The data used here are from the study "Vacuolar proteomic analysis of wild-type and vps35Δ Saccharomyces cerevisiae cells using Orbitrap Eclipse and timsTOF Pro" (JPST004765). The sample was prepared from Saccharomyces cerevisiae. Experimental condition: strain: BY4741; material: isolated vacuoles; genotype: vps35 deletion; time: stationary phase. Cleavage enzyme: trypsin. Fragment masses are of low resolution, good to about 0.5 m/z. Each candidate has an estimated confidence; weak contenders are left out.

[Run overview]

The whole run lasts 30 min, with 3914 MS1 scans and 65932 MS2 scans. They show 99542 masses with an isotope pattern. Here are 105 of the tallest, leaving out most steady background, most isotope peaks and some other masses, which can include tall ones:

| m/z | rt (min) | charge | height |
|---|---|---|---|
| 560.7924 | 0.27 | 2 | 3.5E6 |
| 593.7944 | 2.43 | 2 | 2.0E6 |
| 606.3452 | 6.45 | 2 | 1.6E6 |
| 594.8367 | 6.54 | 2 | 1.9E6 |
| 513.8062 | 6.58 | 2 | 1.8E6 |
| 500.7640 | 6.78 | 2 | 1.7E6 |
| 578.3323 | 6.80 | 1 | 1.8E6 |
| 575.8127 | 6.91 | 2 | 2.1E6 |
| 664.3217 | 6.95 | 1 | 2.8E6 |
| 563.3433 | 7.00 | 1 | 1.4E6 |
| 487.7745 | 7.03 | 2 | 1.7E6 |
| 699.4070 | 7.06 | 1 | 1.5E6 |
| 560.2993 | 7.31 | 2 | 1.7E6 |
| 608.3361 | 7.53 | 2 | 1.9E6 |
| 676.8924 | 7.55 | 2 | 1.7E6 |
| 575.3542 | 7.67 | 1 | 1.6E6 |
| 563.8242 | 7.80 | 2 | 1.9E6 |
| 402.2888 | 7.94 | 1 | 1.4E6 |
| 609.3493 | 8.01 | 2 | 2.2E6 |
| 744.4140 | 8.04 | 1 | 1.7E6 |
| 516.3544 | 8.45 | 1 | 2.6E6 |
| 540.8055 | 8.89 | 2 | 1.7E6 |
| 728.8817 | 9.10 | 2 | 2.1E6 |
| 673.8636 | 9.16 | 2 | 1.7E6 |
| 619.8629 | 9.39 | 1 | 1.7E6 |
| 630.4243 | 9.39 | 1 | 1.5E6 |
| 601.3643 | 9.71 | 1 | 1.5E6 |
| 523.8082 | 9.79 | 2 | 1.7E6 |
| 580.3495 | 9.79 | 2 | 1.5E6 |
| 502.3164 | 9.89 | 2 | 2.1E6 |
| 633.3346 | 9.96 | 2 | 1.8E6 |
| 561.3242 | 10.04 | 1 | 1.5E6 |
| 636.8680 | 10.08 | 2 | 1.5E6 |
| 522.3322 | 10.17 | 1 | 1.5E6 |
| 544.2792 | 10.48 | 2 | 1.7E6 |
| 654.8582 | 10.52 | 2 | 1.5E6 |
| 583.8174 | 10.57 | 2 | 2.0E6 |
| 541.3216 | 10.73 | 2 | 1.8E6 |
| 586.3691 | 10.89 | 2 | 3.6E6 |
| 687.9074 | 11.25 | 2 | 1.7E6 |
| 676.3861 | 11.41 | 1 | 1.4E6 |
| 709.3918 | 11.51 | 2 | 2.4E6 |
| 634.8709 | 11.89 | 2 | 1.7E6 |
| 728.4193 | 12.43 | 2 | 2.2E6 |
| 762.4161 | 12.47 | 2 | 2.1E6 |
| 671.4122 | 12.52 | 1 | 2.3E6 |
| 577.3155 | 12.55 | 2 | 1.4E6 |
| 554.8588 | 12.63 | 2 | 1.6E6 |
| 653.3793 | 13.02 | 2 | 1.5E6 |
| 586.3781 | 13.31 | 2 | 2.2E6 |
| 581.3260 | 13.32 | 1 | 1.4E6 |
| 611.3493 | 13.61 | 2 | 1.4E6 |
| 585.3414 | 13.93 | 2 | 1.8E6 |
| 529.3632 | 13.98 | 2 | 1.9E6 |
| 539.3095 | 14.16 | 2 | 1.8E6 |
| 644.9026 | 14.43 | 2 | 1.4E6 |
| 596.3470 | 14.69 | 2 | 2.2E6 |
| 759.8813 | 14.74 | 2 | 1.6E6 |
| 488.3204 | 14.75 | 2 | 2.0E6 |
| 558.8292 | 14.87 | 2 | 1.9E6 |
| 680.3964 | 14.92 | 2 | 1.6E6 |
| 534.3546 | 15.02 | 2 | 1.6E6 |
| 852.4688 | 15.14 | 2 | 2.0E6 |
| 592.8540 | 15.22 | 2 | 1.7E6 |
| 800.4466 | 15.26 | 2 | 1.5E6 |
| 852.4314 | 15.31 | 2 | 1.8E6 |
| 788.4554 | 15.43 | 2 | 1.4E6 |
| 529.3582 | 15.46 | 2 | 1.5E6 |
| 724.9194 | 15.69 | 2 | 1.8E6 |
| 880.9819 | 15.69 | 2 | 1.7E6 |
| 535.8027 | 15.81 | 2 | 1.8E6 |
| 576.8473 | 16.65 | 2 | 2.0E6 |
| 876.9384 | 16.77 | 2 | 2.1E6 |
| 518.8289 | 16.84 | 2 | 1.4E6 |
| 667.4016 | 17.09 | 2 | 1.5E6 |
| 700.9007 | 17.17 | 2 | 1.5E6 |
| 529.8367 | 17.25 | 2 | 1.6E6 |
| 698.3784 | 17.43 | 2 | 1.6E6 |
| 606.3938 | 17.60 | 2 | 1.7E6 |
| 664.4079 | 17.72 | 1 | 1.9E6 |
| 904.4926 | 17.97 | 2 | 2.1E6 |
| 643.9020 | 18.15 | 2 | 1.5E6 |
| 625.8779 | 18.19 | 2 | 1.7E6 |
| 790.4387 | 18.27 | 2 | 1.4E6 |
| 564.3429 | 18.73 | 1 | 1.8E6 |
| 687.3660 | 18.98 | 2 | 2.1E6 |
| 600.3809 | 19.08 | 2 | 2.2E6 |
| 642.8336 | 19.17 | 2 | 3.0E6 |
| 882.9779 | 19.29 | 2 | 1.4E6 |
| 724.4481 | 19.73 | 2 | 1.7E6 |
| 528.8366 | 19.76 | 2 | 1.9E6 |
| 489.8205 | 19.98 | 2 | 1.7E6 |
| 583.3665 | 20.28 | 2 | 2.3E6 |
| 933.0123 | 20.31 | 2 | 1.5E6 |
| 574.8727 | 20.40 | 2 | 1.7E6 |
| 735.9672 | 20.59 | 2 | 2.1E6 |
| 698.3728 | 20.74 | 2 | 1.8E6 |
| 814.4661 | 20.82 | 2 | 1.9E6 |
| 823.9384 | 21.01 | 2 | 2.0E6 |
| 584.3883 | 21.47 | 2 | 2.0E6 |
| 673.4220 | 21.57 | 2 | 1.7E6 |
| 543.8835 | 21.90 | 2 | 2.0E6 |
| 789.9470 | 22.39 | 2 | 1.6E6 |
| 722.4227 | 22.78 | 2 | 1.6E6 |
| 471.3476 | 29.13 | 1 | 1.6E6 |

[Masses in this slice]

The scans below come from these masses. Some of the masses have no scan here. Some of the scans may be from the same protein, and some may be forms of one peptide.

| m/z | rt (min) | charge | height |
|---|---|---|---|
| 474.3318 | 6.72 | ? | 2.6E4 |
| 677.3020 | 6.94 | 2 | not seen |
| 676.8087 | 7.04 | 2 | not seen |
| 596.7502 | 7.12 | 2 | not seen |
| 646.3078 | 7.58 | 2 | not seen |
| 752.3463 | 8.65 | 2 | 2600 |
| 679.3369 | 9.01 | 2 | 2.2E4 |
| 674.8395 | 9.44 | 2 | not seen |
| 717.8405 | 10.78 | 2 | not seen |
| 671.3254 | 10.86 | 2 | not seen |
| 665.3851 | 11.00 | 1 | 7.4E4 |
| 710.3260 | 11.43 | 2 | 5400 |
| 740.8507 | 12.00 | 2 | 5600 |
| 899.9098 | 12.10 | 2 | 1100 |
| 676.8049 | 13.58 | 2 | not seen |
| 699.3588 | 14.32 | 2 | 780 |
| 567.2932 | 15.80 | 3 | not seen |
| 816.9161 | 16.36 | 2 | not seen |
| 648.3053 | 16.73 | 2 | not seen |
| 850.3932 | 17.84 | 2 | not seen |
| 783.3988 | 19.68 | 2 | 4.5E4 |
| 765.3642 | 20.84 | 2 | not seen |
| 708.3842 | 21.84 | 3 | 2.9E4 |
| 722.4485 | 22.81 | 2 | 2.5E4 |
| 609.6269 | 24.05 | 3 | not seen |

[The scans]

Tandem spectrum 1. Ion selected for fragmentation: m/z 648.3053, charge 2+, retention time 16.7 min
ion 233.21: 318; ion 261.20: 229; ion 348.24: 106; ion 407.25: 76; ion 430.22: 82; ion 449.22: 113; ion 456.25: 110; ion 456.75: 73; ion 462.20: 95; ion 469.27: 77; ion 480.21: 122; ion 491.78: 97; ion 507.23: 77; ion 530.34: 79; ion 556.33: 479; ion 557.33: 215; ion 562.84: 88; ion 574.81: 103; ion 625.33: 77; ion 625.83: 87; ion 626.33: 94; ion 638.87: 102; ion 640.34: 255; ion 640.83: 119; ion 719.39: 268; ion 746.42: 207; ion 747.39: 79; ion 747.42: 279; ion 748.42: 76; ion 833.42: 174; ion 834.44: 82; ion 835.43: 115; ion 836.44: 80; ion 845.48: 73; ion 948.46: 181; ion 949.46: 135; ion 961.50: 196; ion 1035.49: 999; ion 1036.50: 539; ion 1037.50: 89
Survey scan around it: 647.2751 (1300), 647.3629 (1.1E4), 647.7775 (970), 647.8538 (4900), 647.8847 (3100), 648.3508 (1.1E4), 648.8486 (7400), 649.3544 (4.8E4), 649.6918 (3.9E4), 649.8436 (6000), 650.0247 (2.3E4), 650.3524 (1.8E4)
Peak assignments:
  1035.49 y8
  1036.50 y8 M+1
  556.33 y4
  233.21 a2
  719.39 y5
  261.20 b2
  557.33 y4 M+1
  948.46 y7
  833.42 y6
  949.46 y7 M+1
  348.24 b3
  574.81 y9²⁺
  834.44 y6 M+1
Sequence: FISDNYAFYR - almost certain

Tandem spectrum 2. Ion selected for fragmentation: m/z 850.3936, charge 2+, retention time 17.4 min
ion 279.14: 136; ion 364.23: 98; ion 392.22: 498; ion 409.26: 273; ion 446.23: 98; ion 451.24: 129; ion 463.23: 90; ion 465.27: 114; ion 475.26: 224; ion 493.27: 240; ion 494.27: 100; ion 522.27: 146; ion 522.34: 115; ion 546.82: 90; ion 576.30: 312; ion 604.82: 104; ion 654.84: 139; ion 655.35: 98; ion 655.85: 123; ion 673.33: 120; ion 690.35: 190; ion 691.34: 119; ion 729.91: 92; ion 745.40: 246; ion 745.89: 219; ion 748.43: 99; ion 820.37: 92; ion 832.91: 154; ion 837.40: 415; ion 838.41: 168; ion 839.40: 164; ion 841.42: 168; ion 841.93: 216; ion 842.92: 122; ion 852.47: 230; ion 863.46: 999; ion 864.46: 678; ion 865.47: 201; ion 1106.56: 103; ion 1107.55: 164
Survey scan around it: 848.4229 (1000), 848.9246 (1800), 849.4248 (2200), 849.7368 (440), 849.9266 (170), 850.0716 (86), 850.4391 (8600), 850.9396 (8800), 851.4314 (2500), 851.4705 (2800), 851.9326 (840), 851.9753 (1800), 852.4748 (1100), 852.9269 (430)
Peak assignments:
  863.46 y7
  864.46 y7 M+1
  392.22 b3
  837.40 b7
  576.30 b5-H2O
  409.26 y3
  493.27 b4
  475.26 b4-H2O
  690.35 b6-H2O
  841.42 parent-H2O²⁺
  838.41 b7 M+1
  522.27 y4
  654.84 y11²⁺
  279.14 b2
  465.27 a4
  1106.56 y9
  494.27 b4 M+1
  748.43 y6-H2O
  364.23 a3
  820.37 b7-NH3
Sequence: YDLTTNEPDELSFR - almost certain

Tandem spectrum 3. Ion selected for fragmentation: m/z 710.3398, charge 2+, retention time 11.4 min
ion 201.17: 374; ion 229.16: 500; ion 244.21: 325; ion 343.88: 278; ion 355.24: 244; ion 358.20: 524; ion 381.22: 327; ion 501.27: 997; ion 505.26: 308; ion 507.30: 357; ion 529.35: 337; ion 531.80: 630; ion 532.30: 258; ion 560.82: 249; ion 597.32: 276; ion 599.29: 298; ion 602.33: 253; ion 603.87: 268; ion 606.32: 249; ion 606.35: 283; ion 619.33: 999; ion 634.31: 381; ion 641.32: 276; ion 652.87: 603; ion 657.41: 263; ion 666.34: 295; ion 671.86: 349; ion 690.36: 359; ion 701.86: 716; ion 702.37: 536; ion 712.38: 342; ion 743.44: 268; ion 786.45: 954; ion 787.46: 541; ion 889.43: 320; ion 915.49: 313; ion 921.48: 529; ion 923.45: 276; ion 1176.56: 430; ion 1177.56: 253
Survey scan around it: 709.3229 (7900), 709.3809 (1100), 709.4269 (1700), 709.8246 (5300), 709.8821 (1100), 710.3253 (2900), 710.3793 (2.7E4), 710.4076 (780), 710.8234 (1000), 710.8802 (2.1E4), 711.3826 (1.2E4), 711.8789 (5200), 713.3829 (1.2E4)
Peak assignments:
  786.45 y6
  531.80 y8²⁺
  652.87 y10²⁺
  787.46 y6 M+1
  358.20 b3
  229.16 b2
  1176.56 b9
  634.31 b5
  201.17 a2
  529.35 y4
  244.21 y2
  915.49 y7
  505.26 b4
  606.35 a5
  657.41 y5
  1177.56 b9 M+1
  355.24 y3-H2O
Sequence: DLEFEEQREPK - almost certain

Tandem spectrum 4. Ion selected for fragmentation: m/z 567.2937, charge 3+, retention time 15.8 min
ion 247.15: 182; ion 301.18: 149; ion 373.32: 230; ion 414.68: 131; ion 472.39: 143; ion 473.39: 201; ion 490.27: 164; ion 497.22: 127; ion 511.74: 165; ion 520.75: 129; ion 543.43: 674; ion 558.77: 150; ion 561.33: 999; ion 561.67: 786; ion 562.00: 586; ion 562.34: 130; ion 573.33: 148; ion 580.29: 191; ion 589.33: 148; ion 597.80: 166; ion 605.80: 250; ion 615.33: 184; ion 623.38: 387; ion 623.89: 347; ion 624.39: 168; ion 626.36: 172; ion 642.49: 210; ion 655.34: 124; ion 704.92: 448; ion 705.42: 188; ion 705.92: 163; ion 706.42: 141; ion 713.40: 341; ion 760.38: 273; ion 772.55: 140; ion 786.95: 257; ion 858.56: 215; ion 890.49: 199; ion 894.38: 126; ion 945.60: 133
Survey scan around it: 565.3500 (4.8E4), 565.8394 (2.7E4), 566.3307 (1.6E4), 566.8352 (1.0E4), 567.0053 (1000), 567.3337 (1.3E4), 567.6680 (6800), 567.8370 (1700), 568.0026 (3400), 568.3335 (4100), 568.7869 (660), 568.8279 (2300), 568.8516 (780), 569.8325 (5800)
Peak assignments:
  561.33 parent-H2O³⁺
  543.43 y5
  704.92 y12²⁺
  623.38 y11²⁺
  605.80 b10-H2O²⁺
  373.32 y3
  858.56 y8
  642.49 y6
  473.39 y9²⁺
  472.39 y4
  945.60 y9
  520.75 b8-H2O²⁺
  655.34 b11-H2O²⁺
Sequence: QYYYHSSEVAVILK - almost certain

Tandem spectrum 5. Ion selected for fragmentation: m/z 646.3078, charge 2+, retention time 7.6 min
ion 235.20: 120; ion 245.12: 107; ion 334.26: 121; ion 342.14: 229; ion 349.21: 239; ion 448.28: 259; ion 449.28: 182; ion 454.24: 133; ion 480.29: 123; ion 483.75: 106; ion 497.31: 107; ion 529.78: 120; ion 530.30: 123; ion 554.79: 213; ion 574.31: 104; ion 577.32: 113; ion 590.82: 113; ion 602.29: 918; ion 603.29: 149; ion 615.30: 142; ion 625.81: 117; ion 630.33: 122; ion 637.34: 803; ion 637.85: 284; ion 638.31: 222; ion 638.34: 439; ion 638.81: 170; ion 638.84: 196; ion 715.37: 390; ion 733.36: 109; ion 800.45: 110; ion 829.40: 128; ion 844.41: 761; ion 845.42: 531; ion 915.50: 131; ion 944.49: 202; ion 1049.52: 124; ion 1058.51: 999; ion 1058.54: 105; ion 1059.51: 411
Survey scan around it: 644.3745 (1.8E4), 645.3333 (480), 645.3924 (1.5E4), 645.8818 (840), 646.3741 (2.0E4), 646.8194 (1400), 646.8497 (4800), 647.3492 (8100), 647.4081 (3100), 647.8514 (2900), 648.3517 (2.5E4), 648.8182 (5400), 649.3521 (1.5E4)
Peak assignments:
  1058.51 b9
  602.29 b5
  637.34 parent-H2O²⁺
  844.41 b7
  845.42 b7 M+1
  715.37 b6
  448.28 y4
  349.21 y3
  342.14 b3-NH3
  603.29 b5 M+1
  915.50 y8-H2O or a8
  529.78 b9²⁺
  577.32 y5
  574.31 a5
Sequence: SRDNEIEVDSK - almost certain

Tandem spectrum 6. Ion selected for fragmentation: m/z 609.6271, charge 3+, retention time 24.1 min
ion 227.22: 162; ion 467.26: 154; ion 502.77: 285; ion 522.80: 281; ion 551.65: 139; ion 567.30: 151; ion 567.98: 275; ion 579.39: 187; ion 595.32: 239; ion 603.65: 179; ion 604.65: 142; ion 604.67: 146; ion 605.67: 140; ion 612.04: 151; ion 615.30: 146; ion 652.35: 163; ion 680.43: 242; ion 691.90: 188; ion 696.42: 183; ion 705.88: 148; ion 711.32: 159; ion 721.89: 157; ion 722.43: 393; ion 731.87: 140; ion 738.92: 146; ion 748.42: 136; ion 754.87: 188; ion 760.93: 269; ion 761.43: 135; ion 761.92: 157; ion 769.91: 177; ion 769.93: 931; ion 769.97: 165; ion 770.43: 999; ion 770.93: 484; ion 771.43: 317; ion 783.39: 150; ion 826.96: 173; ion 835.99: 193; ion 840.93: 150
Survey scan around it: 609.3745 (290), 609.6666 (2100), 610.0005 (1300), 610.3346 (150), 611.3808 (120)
Peak assignments:
  769.93 y14²⁺
  595.32 y5
  579.39 b11-H2O²⁺
  603.65 parent-H2O³⁺
  826.96 y15²⁺
  652.35 y6
  467.26 b9²⁺
  840.93 b16²⁺
  748.42 y7-H2O
Sequence: SSNDSQNSLKNGDPHVK - more likely than not

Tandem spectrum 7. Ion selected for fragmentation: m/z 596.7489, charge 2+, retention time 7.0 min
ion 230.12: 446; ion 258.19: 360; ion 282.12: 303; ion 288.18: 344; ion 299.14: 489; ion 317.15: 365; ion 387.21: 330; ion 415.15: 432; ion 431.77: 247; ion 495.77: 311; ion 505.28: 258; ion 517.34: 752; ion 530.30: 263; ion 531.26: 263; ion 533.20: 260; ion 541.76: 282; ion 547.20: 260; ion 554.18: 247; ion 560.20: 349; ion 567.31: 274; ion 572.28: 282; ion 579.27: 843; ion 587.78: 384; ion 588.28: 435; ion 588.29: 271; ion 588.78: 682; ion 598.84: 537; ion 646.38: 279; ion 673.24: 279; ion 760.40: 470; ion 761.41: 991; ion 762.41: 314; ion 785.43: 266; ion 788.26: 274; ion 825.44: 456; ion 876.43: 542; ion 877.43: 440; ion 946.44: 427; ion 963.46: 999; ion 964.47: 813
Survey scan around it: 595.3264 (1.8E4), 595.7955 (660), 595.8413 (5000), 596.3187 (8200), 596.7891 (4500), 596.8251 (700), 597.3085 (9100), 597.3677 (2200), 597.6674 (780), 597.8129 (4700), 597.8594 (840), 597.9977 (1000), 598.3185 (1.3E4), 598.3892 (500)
Peak assignments:
  963.46 y8
  761.41 y6
  517.34 y4
  876.43 y7
  299.14 b3-H2O
  230.12 b2
  415.15 b4-NH3
  587.78 parent-H2O²⁺
  317.15 b3
  762.41 y6 M+1
  646.38 y5
  788.26 b7-NH3
  530.30 y9-H2O²⁺ or b5-NH3
  547.20 b5
Sequence: DNSDDEELQK - almost certain

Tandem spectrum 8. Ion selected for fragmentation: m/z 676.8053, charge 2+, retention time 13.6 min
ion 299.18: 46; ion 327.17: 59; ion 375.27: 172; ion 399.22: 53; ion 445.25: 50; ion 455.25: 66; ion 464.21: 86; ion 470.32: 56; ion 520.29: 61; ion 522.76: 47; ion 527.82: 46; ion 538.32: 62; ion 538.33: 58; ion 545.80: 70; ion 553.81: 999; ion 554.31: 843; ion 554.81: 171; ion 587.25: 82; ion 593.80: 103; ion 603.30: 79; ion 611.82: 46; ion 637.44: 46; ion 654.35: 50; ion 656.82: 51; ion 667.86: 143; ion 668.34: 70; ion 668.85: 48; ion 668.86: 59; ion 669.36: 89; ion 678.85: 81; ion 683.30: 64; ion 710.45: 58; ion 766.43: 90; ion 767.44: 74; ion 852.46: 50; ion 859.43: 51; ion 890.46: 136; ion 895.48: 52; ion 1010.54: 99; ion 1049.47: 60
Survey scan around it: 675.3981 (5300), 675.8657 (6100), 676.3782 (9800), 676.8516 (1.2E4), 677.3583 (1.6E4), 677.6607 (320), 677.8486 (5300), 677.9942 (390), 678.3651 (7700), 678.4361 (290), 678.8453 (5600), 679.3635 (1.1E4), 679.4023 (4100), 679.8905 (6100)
Peak assignments:
  553.81 y9²⁺
  375.27 y3
  667.86 parent-H2O²⁺
  766.43 y6
  587.25 b5
  683.30 b6-NH3
  538.32 y4
  520.29 y4-H2O
  1049.47 a9
  895.48 y7
Sequence: MDPNEIDYVEK - almost certain

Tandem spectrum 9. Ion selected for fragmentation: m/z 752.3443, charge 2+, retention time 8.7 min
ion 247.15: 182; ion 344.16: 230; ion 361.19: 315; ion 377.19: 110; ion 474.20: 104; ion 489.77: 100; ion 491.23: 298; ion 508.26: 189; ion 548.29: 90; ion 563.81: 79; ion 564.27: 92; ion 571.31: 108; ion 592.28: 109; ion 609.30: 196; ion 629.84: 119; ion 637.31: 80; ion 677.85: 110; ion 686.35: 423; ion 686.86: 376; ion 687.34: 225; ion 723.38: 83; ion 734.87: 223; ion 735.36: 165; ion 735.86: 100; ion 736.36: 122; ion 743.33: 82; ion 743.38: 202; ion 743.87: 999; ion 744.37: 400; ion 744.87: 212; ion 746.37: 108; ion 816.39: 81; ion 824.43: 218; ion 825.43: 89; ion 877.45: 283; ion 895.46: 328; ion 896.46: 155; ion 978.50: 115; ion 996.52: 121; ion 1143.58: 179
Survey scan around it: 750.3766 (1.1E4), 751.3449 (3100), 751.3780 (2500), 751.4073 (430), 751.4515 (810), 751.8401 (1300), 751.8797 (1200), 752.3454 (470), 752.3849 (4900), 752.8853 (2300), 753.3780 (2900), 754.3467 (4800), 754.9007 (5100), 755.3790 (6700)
Peak assignments:
  686.35 b13²⁺
  895.46 b9
  361.19 y3
  491.23 y4-NH3
  877.45 b9-H2O
  344.16 y3-NH3
  824.43 b8
  743.38 parent-H2O²⁺
  609.30 y5
  508.26 y4
  247.15 y2
  1143.58 b11
  896.46 b9 M+1
  996.52 b10
  978.50 b10-H2O
  592.28 y5-NH3
  825.43 b8 M+1
  723.38 b7
Sequence: ITGAHNETATFNNN - almost certain

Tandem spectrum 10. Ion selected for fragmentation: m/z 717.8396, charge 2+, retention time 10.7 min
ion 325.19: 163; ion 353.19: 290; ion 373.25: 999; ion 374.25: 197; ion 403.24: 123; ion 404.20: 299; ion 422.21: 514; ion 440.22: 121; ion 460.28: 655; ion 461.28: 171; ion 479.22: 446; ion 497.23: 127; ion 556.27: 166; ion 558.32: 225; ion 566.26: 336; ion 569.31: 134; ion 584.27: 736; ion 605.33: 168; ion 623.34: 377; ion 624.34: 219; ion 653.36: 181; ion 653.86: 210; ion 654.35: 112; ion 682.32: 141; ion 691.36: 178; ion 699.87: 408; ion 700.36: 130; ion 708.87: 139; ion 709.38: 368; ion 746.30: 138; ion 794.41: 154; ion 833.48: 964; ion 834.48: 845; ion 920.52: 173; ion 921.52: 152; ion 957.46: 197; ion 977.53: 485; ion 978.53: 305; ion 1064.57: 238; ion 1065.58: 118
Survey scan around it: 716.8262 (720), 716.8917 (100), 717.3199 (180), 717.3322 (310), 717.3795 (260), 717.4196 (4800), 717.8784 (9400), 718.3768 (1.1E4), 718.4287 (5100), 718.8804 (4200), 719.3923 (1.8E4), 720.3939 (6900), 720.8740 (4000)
Peak assignments: -
Sequence: unknown

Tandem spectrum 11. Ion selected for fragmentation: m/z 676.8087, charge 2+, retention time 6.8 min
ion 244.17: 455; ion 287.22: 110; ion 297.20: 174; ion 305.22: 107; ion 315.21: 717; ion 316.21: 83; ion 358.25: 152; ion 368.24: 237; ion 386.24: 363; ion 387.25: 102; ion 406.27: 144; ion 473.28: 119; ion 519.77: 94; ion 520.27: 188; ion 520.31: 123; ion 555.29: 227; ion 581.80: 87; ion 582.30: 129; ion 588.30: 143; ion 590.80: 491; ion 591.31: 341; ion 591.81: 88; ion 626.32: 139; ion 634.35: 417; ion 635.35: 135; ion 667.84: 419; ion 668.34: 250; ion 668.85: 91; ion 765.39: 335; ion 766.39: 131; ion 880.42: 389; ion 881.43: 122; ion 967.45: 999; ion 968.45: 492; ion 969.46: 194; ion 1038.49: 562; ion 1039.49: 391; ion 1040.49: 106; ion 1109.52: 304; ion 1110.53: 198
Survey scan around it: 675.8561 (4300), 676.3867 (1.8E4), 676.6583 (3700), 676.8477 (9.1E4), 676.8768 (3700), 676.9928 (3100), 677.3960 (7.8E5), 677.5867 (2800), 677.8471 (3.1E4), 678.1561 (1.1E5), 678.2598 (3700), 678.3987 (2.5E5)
Peak assignments:
  967.45 y9
  315.21 b4
  1038.49 y10
  968.45 y9 M+1
  590.80 y12²⁺
  244.17 b3
  667.84 parent-H2O²⁺
  634.35 y6
  1039.49 y10 M+1
  880.42 y8
  386.24 b5
  765.39 y7
  1109.52 y11
  368.24 b5-H2O
  555.29 y11²⁺
  1110.53 y11 M+1
  520.27 y5
  297.20 b4-H2O
  358.25 a5
  406.27 y4
  588.30 b7
  626.32 y13²⁺
  635.35 y6 M+1
  766.39 y7 M+1
  881.43 y8 M+1
  473.28 b6
  287.22 a4 or y3-H2O
  305.22 y3
  387.25 b5 M+1
  519.77 y10²⁺
  581.80 y12-H2O²⁺
Sequence: TAAAASDMNNTSAK - almost certain

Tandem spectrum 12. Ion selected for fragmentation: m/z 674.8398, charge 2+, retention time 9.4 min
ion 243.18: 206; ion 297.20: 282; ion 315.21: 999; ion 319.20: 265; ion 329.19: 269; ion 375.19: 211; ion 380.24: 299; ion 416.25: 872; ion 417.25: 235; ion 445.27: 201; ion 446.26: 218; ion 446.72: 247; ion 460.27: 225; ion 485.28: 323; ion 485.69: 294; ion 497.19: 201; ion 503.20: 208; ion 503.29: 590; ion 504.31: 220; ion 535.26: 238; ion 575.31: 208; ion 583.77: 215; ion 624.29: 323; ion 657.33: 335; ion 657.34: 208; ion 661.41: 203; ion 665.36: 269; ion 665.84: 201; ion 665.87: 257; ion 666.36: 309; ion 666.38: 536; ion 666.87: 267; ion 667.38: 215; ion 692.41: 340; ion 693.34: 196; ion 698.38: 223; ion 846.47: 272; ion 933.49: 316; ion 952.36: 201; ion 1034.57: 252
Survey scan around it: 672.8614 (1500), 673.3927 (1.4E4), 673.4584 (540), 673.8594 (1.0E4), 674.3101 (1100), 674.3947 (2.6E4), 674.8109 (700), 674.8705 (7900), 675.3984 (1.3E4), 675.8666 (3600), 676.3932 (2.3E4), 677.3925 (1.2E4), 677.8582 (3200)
Peak assignments:
  315.21 b3
  416.25 y4
  503.29 y5
  485.28 a5 or y5-H2O
  933.49 b9
  297.20 b3-H2O
  846.47 b8
  319.20 y3
  665.87 parent-H2O²⁺
  1034.57 y10
  417.25 y4 M+1
  504.31 y5 M+1
  575.31 y11²⁺
Sequence: KADPTYGISPN[Deamidated]GK - less likely

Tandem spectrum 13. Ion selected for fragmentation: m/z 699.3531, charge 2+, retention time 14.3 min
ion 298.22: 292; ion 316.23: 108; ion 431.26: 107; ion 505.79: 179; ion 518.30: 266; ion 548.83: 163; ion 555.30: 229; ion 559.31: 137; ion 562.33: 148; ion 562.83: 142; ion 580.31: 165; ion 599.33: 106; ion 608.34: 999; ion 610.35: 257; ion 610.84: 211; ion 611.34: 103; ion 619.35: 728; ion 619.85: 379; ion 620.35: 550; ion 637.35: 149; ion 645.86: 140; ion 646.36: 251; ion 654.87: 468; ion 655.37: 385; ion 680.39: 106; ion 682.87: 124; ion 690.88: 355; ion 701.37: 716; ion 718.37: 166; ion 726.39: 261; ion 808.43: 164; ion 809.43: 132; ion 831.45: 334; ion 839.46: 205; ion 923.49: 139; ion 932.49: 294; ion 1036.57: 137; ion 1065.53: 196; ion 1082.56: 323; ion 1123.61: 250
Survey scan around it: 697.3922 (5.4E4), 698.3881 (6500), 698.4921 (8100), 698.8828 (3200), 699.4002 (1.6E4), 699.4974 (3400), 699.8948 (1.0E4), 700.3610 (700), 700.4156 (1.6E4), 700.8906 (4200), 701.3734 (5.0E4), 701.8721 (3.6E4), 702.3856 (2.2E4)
Peak assignments:
  619.35 b11²⁺
  654.87 b12²⁺
  1082.56 y10
  298.22 b3-H2O
  726.39 y7
  1123.61 b10
  839.46 y8
  1065.53 y10-NH3
  505.79 b9²⁺
  562.33 b10²⁺
  923.49 b8
  559.31 b5
  316.23 b3
  431.26 b4
Sequence: TTIDQLHNSLNAA - almost certain

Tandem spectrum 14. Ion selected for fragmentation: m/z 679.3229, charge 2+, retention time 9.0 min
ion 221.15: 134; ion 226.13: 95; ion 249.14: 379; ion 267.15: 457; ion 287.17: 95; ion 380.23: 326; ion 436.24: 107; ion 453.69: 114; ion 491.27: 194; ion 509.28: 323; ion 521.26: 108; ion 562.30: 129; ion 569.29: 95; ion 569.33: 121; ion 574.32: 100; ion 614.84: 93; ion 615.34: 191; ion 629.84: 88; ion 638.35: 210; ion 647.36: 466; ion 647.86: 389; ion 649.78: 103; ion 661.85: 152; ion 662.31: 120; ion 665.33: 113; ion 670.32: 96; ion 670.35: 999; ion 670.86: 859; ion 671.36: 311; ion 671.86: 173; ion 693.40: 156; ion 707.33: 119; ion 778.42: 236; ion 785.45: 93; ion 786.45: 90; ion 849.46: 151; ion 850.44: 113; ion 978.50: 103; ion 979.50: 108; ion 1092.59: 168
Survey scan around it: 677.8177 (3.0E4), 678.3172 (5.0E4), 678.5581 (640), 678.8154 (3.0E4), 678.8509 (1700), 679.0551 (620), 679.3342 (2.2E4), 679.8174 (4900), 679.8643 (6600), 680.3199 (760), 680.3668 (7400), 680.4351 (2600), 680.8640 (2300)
Peak assignments:
  670.35 parent-H2O²⁺
  267.15 b2
  249.14 b2-H2O
  380.23 b3
  509.28 b4
  778.42 y7
  491.27 b4-H2O
  693.40 b6
  849.46 y8
  562.30 b5-H2O
  665.33 y6
  979.50 a9
  978.50 y9
  614.84 y11²⁺
Sequence: EHLEALQEGGM[Oxidation]K - almost certain

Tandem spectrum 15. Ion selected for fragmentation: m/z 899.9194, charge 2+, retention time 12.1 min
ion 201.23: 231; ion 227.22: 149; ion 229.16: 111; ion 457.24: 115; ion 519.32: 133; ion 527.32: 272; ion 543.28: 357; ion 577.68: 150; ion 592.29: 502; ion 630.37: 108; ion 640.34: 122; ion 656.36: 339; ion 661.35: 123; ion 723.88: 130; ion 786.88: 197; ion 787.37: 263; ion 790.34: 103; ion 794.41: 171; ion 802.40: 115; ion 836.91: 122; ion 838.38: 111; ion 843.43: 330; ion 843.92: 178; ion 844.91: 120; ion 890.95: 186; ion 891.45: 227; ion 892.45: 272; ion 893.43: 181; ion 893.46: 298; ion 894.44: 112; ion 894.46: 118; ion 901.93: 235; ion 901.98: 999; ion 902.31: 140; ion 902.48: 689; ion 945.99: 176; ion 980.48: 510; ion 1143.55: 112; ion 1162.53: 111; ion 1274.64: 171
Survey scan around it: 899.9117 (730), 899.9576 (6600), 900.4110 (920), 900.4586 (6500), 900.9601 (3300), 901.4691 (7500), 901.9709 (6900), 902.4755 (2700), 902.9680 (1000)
Peak assignments:
  980.48 y9
  592.29 y5
  656.36 b6
  843.43 y15²⁺
  893.46 y8
  527.32 b5
  786.88 y14²⁺
  890.95 parent-H2O²⁺
  227.22 b2
  802.40 b7-NH3
  894.44 y8 M+1
  1143.55 y10
Sequence: IIGNEEYSTSIDSQDK - highly likely

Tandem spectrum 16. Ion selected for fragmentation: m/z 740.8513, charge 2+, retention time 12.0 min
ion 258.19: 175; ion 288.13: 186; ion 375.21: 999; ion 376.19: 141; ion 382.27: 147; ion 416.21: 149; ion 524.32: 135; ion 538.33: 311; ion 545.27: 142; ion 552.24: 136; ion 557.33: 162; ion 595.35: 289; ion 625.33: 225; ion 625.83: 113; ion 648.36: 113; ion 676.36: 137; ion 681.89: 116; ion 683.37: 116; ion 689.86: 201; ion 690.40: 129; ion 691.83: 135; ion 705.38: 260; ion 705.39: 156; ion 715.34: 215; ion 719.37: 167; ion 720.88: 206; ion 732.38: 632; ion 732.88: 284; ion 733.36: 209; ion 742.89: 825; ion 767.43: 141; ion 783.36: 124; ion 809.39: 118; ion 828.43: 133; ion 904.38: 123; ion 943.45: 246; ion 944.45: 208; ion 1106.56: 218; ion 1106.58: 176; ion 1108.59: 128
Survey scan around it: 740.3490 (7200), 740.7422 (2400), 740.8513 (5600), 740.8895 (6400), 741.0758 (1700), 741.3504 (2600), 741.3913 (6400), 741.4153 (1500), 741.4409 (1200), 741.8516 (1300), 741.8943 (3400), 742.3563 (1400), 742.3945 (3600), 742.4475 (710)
Peak assignments:
  375.21 y3 or b3
  538.33 y4
  943.45 b8
  715.34 b6
  1106.58 y9
  258.19 y2-H2O
  828.43 b7
Sequence: KMDPNEIDYVEK - almost certain

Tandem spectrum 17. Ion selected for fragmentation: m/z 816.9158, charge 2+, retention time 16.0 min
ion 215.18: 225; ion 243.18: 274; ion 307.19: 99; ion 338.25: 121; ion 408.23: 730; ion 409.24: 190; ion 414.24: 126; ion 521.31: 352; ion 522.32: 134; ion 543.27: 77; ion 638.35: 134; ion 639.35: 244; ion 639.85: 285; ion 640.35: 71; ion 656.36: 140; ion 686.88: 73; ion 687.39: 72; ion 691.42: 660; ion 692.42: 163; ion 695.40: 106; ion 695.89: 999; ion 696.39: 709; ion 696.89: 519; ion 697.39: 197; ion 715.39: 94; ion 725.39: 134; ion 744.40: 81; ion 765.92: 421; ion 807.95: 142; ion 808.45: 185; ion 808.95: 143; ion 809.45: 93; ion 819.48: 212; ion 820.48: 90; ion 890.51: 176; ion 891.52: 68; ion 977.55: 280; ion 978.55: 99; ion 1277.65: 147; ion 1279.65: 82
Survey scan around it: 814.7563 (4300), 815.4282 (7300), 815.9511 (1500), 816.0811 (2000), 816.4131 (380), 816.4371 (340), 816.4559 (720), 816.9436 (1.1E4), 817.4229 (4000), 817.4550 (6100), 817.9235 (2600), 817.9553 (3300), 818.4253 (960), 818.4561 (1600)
Peak assignments:
  695.89 y13²⁺
  408.23 y3
  691.42 y6
  521.31 y4
  977.55 y9
  243.18 b2
  639.35 b6-NH3
  215.18 a2
  819.48 y7
  409.24 y3 M+1
  890.51 y8
  692.42 y6 M+1
  1277.65 y12
  807.95 parent-H2O²⁺
  656.36 b6
  638.35 b6-H2O
  522.32 y4 M+1
  725.39 b7-H2O
  338.25 b3-H2O
  307.19 y2
  978.55 y9 M+1
  715.39 a7
  820.48 y7 M+1
  686.88 y13-H2O²⁺
  891.52 y8 M+1
Sequence: ELLN[Deamidated]GQSAQGLITC[Carbamidomethyl]K - highly likely

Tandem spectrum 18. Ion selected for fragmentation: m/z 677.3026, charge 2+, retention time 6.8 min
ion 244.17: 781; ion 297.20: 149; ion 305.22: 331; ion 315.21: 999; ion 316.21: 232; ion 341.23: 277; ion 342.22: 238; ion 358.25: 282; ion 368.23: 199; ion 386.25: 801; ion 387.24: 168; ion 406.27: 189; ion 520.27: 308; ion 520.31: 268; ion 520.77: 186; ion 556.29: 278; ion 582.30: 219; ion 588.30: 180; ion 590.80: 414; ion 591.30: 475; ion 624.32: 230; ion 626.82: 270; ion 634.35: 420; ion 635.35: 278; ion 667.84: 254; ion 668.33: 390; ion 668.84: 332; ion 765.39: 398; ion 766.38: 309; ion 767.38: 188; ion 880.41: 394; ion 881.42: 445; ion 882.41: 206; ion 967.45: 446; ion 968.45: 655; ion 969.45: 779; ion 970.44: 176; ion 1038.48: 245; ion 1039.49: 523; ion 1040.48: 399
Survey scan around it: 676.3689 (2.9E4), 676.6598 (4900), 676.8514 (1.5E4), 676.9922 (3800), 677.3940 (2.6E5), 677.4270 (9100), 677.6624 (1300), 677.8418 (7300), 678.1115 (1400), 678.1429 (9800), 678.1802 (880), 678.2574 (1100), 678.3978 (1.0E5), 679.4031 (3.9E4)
Relative to scan 11, the neutral mass is about 0.99 Da heavier. Shared peaks include scan 11's b4, b5, b7, y3, y4, y5, y12²⁺ and y13²⁺.
Peak assignments:
  315.21 b4
  386.25 b5
  244.17 b3
  968.45 y9
  1039.49 y10
  591.30 y12²⁺
  881.42 y8
  1040.48 y10 M+1
  668.33 parent-H2O²⁺
  305.22 y3
  766.38 y7
  520.27 y5
  358.25 a5
  635.35 y6
  626.82 y13²⁺
  582.30 y12-H2O²⁺
  882.41 y8 M+1
  368.23 b5-H2O
  406.27 y4
  767.38 y7 M+1
  588.30 b7
  387.24 b5 M+1
  297.20 b4-H2O
Sequence: TAAAASDMN[Deamidated]NTSAK - about even; or TAAAASDMNN[Deamidated]TSAK - less likely

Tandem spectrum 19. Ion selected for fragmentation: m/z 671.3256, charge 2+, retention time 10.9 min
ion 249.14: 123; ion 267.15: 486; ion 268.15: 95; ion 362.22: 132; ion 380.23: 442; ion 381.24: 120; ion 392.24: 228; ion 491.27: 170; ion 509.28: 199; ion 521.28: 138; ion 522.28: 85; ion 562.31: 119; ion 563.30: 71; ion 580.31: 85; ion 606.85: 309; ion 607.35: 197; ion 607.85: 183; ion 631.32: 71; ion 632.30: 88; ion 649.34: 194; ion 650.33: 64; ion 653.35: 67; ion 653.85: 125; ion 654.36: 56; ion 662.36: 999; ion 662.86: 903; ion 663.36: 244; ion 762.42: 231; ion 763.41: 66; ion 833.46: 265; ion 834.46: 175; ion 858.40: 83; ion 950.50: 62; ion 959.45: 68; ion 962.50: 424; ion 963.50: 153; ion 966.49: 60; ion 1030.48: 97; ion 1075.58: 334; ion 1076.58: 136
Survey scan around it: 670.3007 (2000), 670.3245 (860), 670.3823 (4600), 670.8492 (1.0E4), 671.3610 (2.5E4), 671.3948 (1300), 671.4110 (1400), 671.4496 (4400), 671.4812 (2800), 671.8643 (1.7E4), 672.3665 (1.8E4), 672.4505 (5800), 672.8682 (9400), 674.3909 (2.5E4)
Against scan 14, the neutral mass is about 15.99 Da lighter. Shared peaks include scan 14's b2, b3 and b4. Moved by the same mass, divided by the ion's charge: that scan's y6 to 649.34, y7 to 762.42, y8 to 833.46, y9 to 962.50, y11²⁺ to 606.85.
Peak assignments:
  662.36 parent-H2O²⁺
  267.15 b2
  380.23 b3
  962.50 y9
  1075.58 y10
  606.85 y11²⁺
  833.46 y8
  762.42 y7
  392.24 y4
  509.28 b4
  649.34 y6
  834.46 y8 M+1
  491.27 b4-H2O
  963.50 y9 M+1
  521.28 y5
  1076.58 y10 M+1
  362.22 b3-H2O
  249.14 b2-H2O
  381.24 b3 M+1
  562.31 b5-H2O
  632.30 y6-NH3
  580.31 b5
  631.32 y6-H2O
  763.41 y7 M+1
  650.33 y6 M+1
  950.50 b8
Sequence: EHLEALQEGGMK - almost certain

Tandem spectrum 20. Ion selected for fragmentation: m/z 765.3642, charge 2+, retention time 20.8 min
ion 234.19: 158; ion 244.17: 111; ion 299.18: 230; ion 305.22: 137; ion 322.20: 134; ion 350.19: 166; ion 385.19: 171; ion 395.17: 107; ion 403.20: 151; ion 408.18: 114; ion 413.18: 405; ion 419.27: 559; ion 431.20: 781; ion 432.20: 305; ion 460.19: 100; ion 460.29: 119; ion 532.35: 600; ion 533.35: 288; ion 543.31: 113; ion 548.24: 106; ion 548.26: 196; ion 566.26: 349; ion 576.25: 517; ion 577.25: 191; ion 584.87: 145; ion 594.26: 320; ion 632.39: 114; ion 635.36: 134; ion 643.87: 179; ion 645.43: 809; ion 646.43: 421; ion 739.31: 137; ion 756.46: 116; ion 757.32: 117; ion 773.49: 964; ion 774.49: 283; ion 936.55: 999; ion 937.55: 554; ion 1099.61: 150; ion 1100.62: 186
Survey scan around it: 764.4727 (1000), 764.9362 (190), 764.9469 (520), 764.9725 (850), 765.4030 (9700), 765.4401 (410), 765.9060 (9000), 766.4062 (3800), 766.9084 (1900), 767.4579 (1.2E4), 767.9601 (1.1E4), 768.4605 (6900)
Peak assignments:
  936.55 y8
  773.49 y7
  645.43 y6
  431.20 b3
  532.35 y5
  419.27 y4
  937.55 y8 M+1
  576.25 b4-H2O
  646.43 y6 M+1
  413.18 b3-H2O
  566.26 a4
  594.26 b4
  432.20 b3 M+1
  533.35 y5 M+1
  774.49 y7 M+1
  577.25 b4-H2O M+1
  234.19 y2
  403.20 a3
  1099.61 y9
  305.22 y3
  739.31 b5-H2O
  757.32 b5
Sequence: EDWYYQLINASK - almost certain

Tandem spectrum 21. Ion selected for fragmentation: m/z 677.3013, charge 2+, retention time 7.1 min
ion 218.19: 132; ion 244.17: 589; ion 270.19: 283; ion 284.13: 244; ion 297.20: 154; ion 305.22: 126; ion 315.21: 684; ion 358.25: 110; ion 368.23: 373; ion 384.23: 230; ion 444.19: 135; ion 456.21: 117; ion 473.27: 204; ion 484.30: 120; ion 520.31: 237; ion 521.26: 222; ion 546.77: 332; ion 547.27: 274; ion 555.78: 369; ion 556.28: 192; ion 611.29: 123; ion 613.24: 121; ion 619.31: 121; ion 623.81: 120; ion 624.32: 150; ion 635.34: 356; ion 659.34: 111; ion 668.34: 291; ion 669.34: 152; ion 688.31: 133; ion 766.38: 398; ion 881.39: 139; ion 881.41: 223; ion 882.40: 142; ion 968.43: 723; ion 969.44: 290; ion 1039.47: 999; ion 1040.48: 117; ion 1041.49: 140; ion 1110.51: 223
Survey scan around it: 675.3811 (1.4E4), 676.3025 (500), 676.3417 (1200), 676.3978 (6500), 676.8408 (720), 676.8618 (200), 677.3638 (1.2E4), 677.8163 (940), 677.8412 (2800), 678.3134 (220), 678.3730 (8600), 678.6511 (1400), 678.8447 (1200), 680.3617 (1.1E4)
Peak assignments:
  1039.47 y10
  968.43 y9
  315.21 b4
  244.17 b3
  766.38 y7
  368.23 b5-H2O
  555.78 y11²⁺
  635.34 y6
  546.77 y11-H2O²⁺
  668.34 parent-H2O²⁺
  969.44 y9 M+1
  520.31 y10²⁺
  881.41 y8
  1110.51 y11
  521.26 y5
  473.27 b6
  297.20 b4-H2O
  882.40 y8 M+1
  218.19 y2
  305.22 y3
  456.21 b6-NH3
  1040.48 y10 M+1
  358.25 a5
Sequence: TAAAASDMNN[Deamidated]TSAK - about even; or TAAAASDMN[Deamidated]NTSAK - about even

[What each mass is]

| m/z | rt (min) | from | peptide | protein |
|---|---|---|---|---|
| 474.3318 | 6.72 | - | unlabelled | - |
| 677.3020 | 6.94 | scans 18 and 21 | TAAAASDMN[Deamidated]NTSAK (site uncertain) | NVJ2 |
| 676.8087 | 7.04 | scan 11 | TAAAASDMNNTSAK | NVJ2 |
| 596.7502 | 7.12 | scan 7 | DNSDDEELQK | HSE1 |
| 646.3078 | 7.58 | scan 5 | SRDNEIEVDSK | YGL114W |
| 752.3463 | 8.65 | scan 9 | ITGAHNETATFNNN | DFM1 |
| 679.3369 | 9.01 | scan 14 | EHLEALQEGGM[Oxidation]K | NVJ2 |
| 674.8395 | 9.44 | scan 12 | KADPTYGISPN[Deamidated]GK (only a guess) | DFM1, if the peptide is right |
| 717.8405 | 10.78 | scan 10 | unlabelled | - |
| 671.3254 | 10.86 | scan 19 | EHLEALQEGGMK | NVJ2 |
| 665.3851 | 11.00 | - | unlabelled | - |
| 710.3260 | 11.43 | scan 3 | DLEFEEQREPK | NVJ2 |
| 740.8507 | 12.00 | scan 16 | KMDPNEIDYVEK | TAF7 |
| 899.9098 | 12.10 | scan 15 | IIGNEEYSTSIDSQDK | IRC20 |
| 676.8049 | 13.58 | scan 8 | MDPNEIDYVEK | TAF7 |
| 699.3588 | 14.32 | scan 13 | TTIDQLHNSLNAA | HSE1 |
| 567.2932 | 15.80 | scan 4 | QYYYHSSEVAVILK | NVJ2 |
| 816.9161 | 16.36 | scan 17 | ELLN[Deamidated]GQSAQGLITC[Carbamidomethyl]K | GPD1 |
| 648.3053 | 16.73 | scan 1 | FISDNYAFYR | FKH1 |
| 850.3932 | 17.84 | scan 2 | YDLTTNEPDELSFR | HSE1 |
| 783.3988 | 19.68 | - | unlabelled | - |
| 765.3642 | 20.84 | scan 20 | EDWYYQLINASK | NVJ2 |
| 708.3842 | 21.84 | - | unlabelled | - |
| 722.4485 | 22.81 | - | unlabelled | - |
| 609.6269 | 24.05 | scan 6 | SSNDSQNSLKNGDPHVK (uncertain) | NVJ2, if the peptide is right |

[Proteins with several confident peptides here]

- Scans 2, 7 and 13: 3 peptides of Class E vacuolar protein-sorting machinery protein HSE1 (HSE1, P38753). These scans cover residues 160-169, 226-239 and 297-309 of its 452 residues.
- Scans 3, 4, 11, 14, 18, 19, 20 and 21: 5 peptides of Nucleus-vacuole junction protein 2 (NVJ2, Q06833). These scans cover residues 91-104, 255-266, 520-545 and 759-769 of its 770 residues. Scan 6 may belong here too.
- Scans 8 and 16: 2 peptides of Transcription initiation factor TFIID subunit 7 (TAF7, Q05021). These scans cover residues 280-291 of its 590 residues.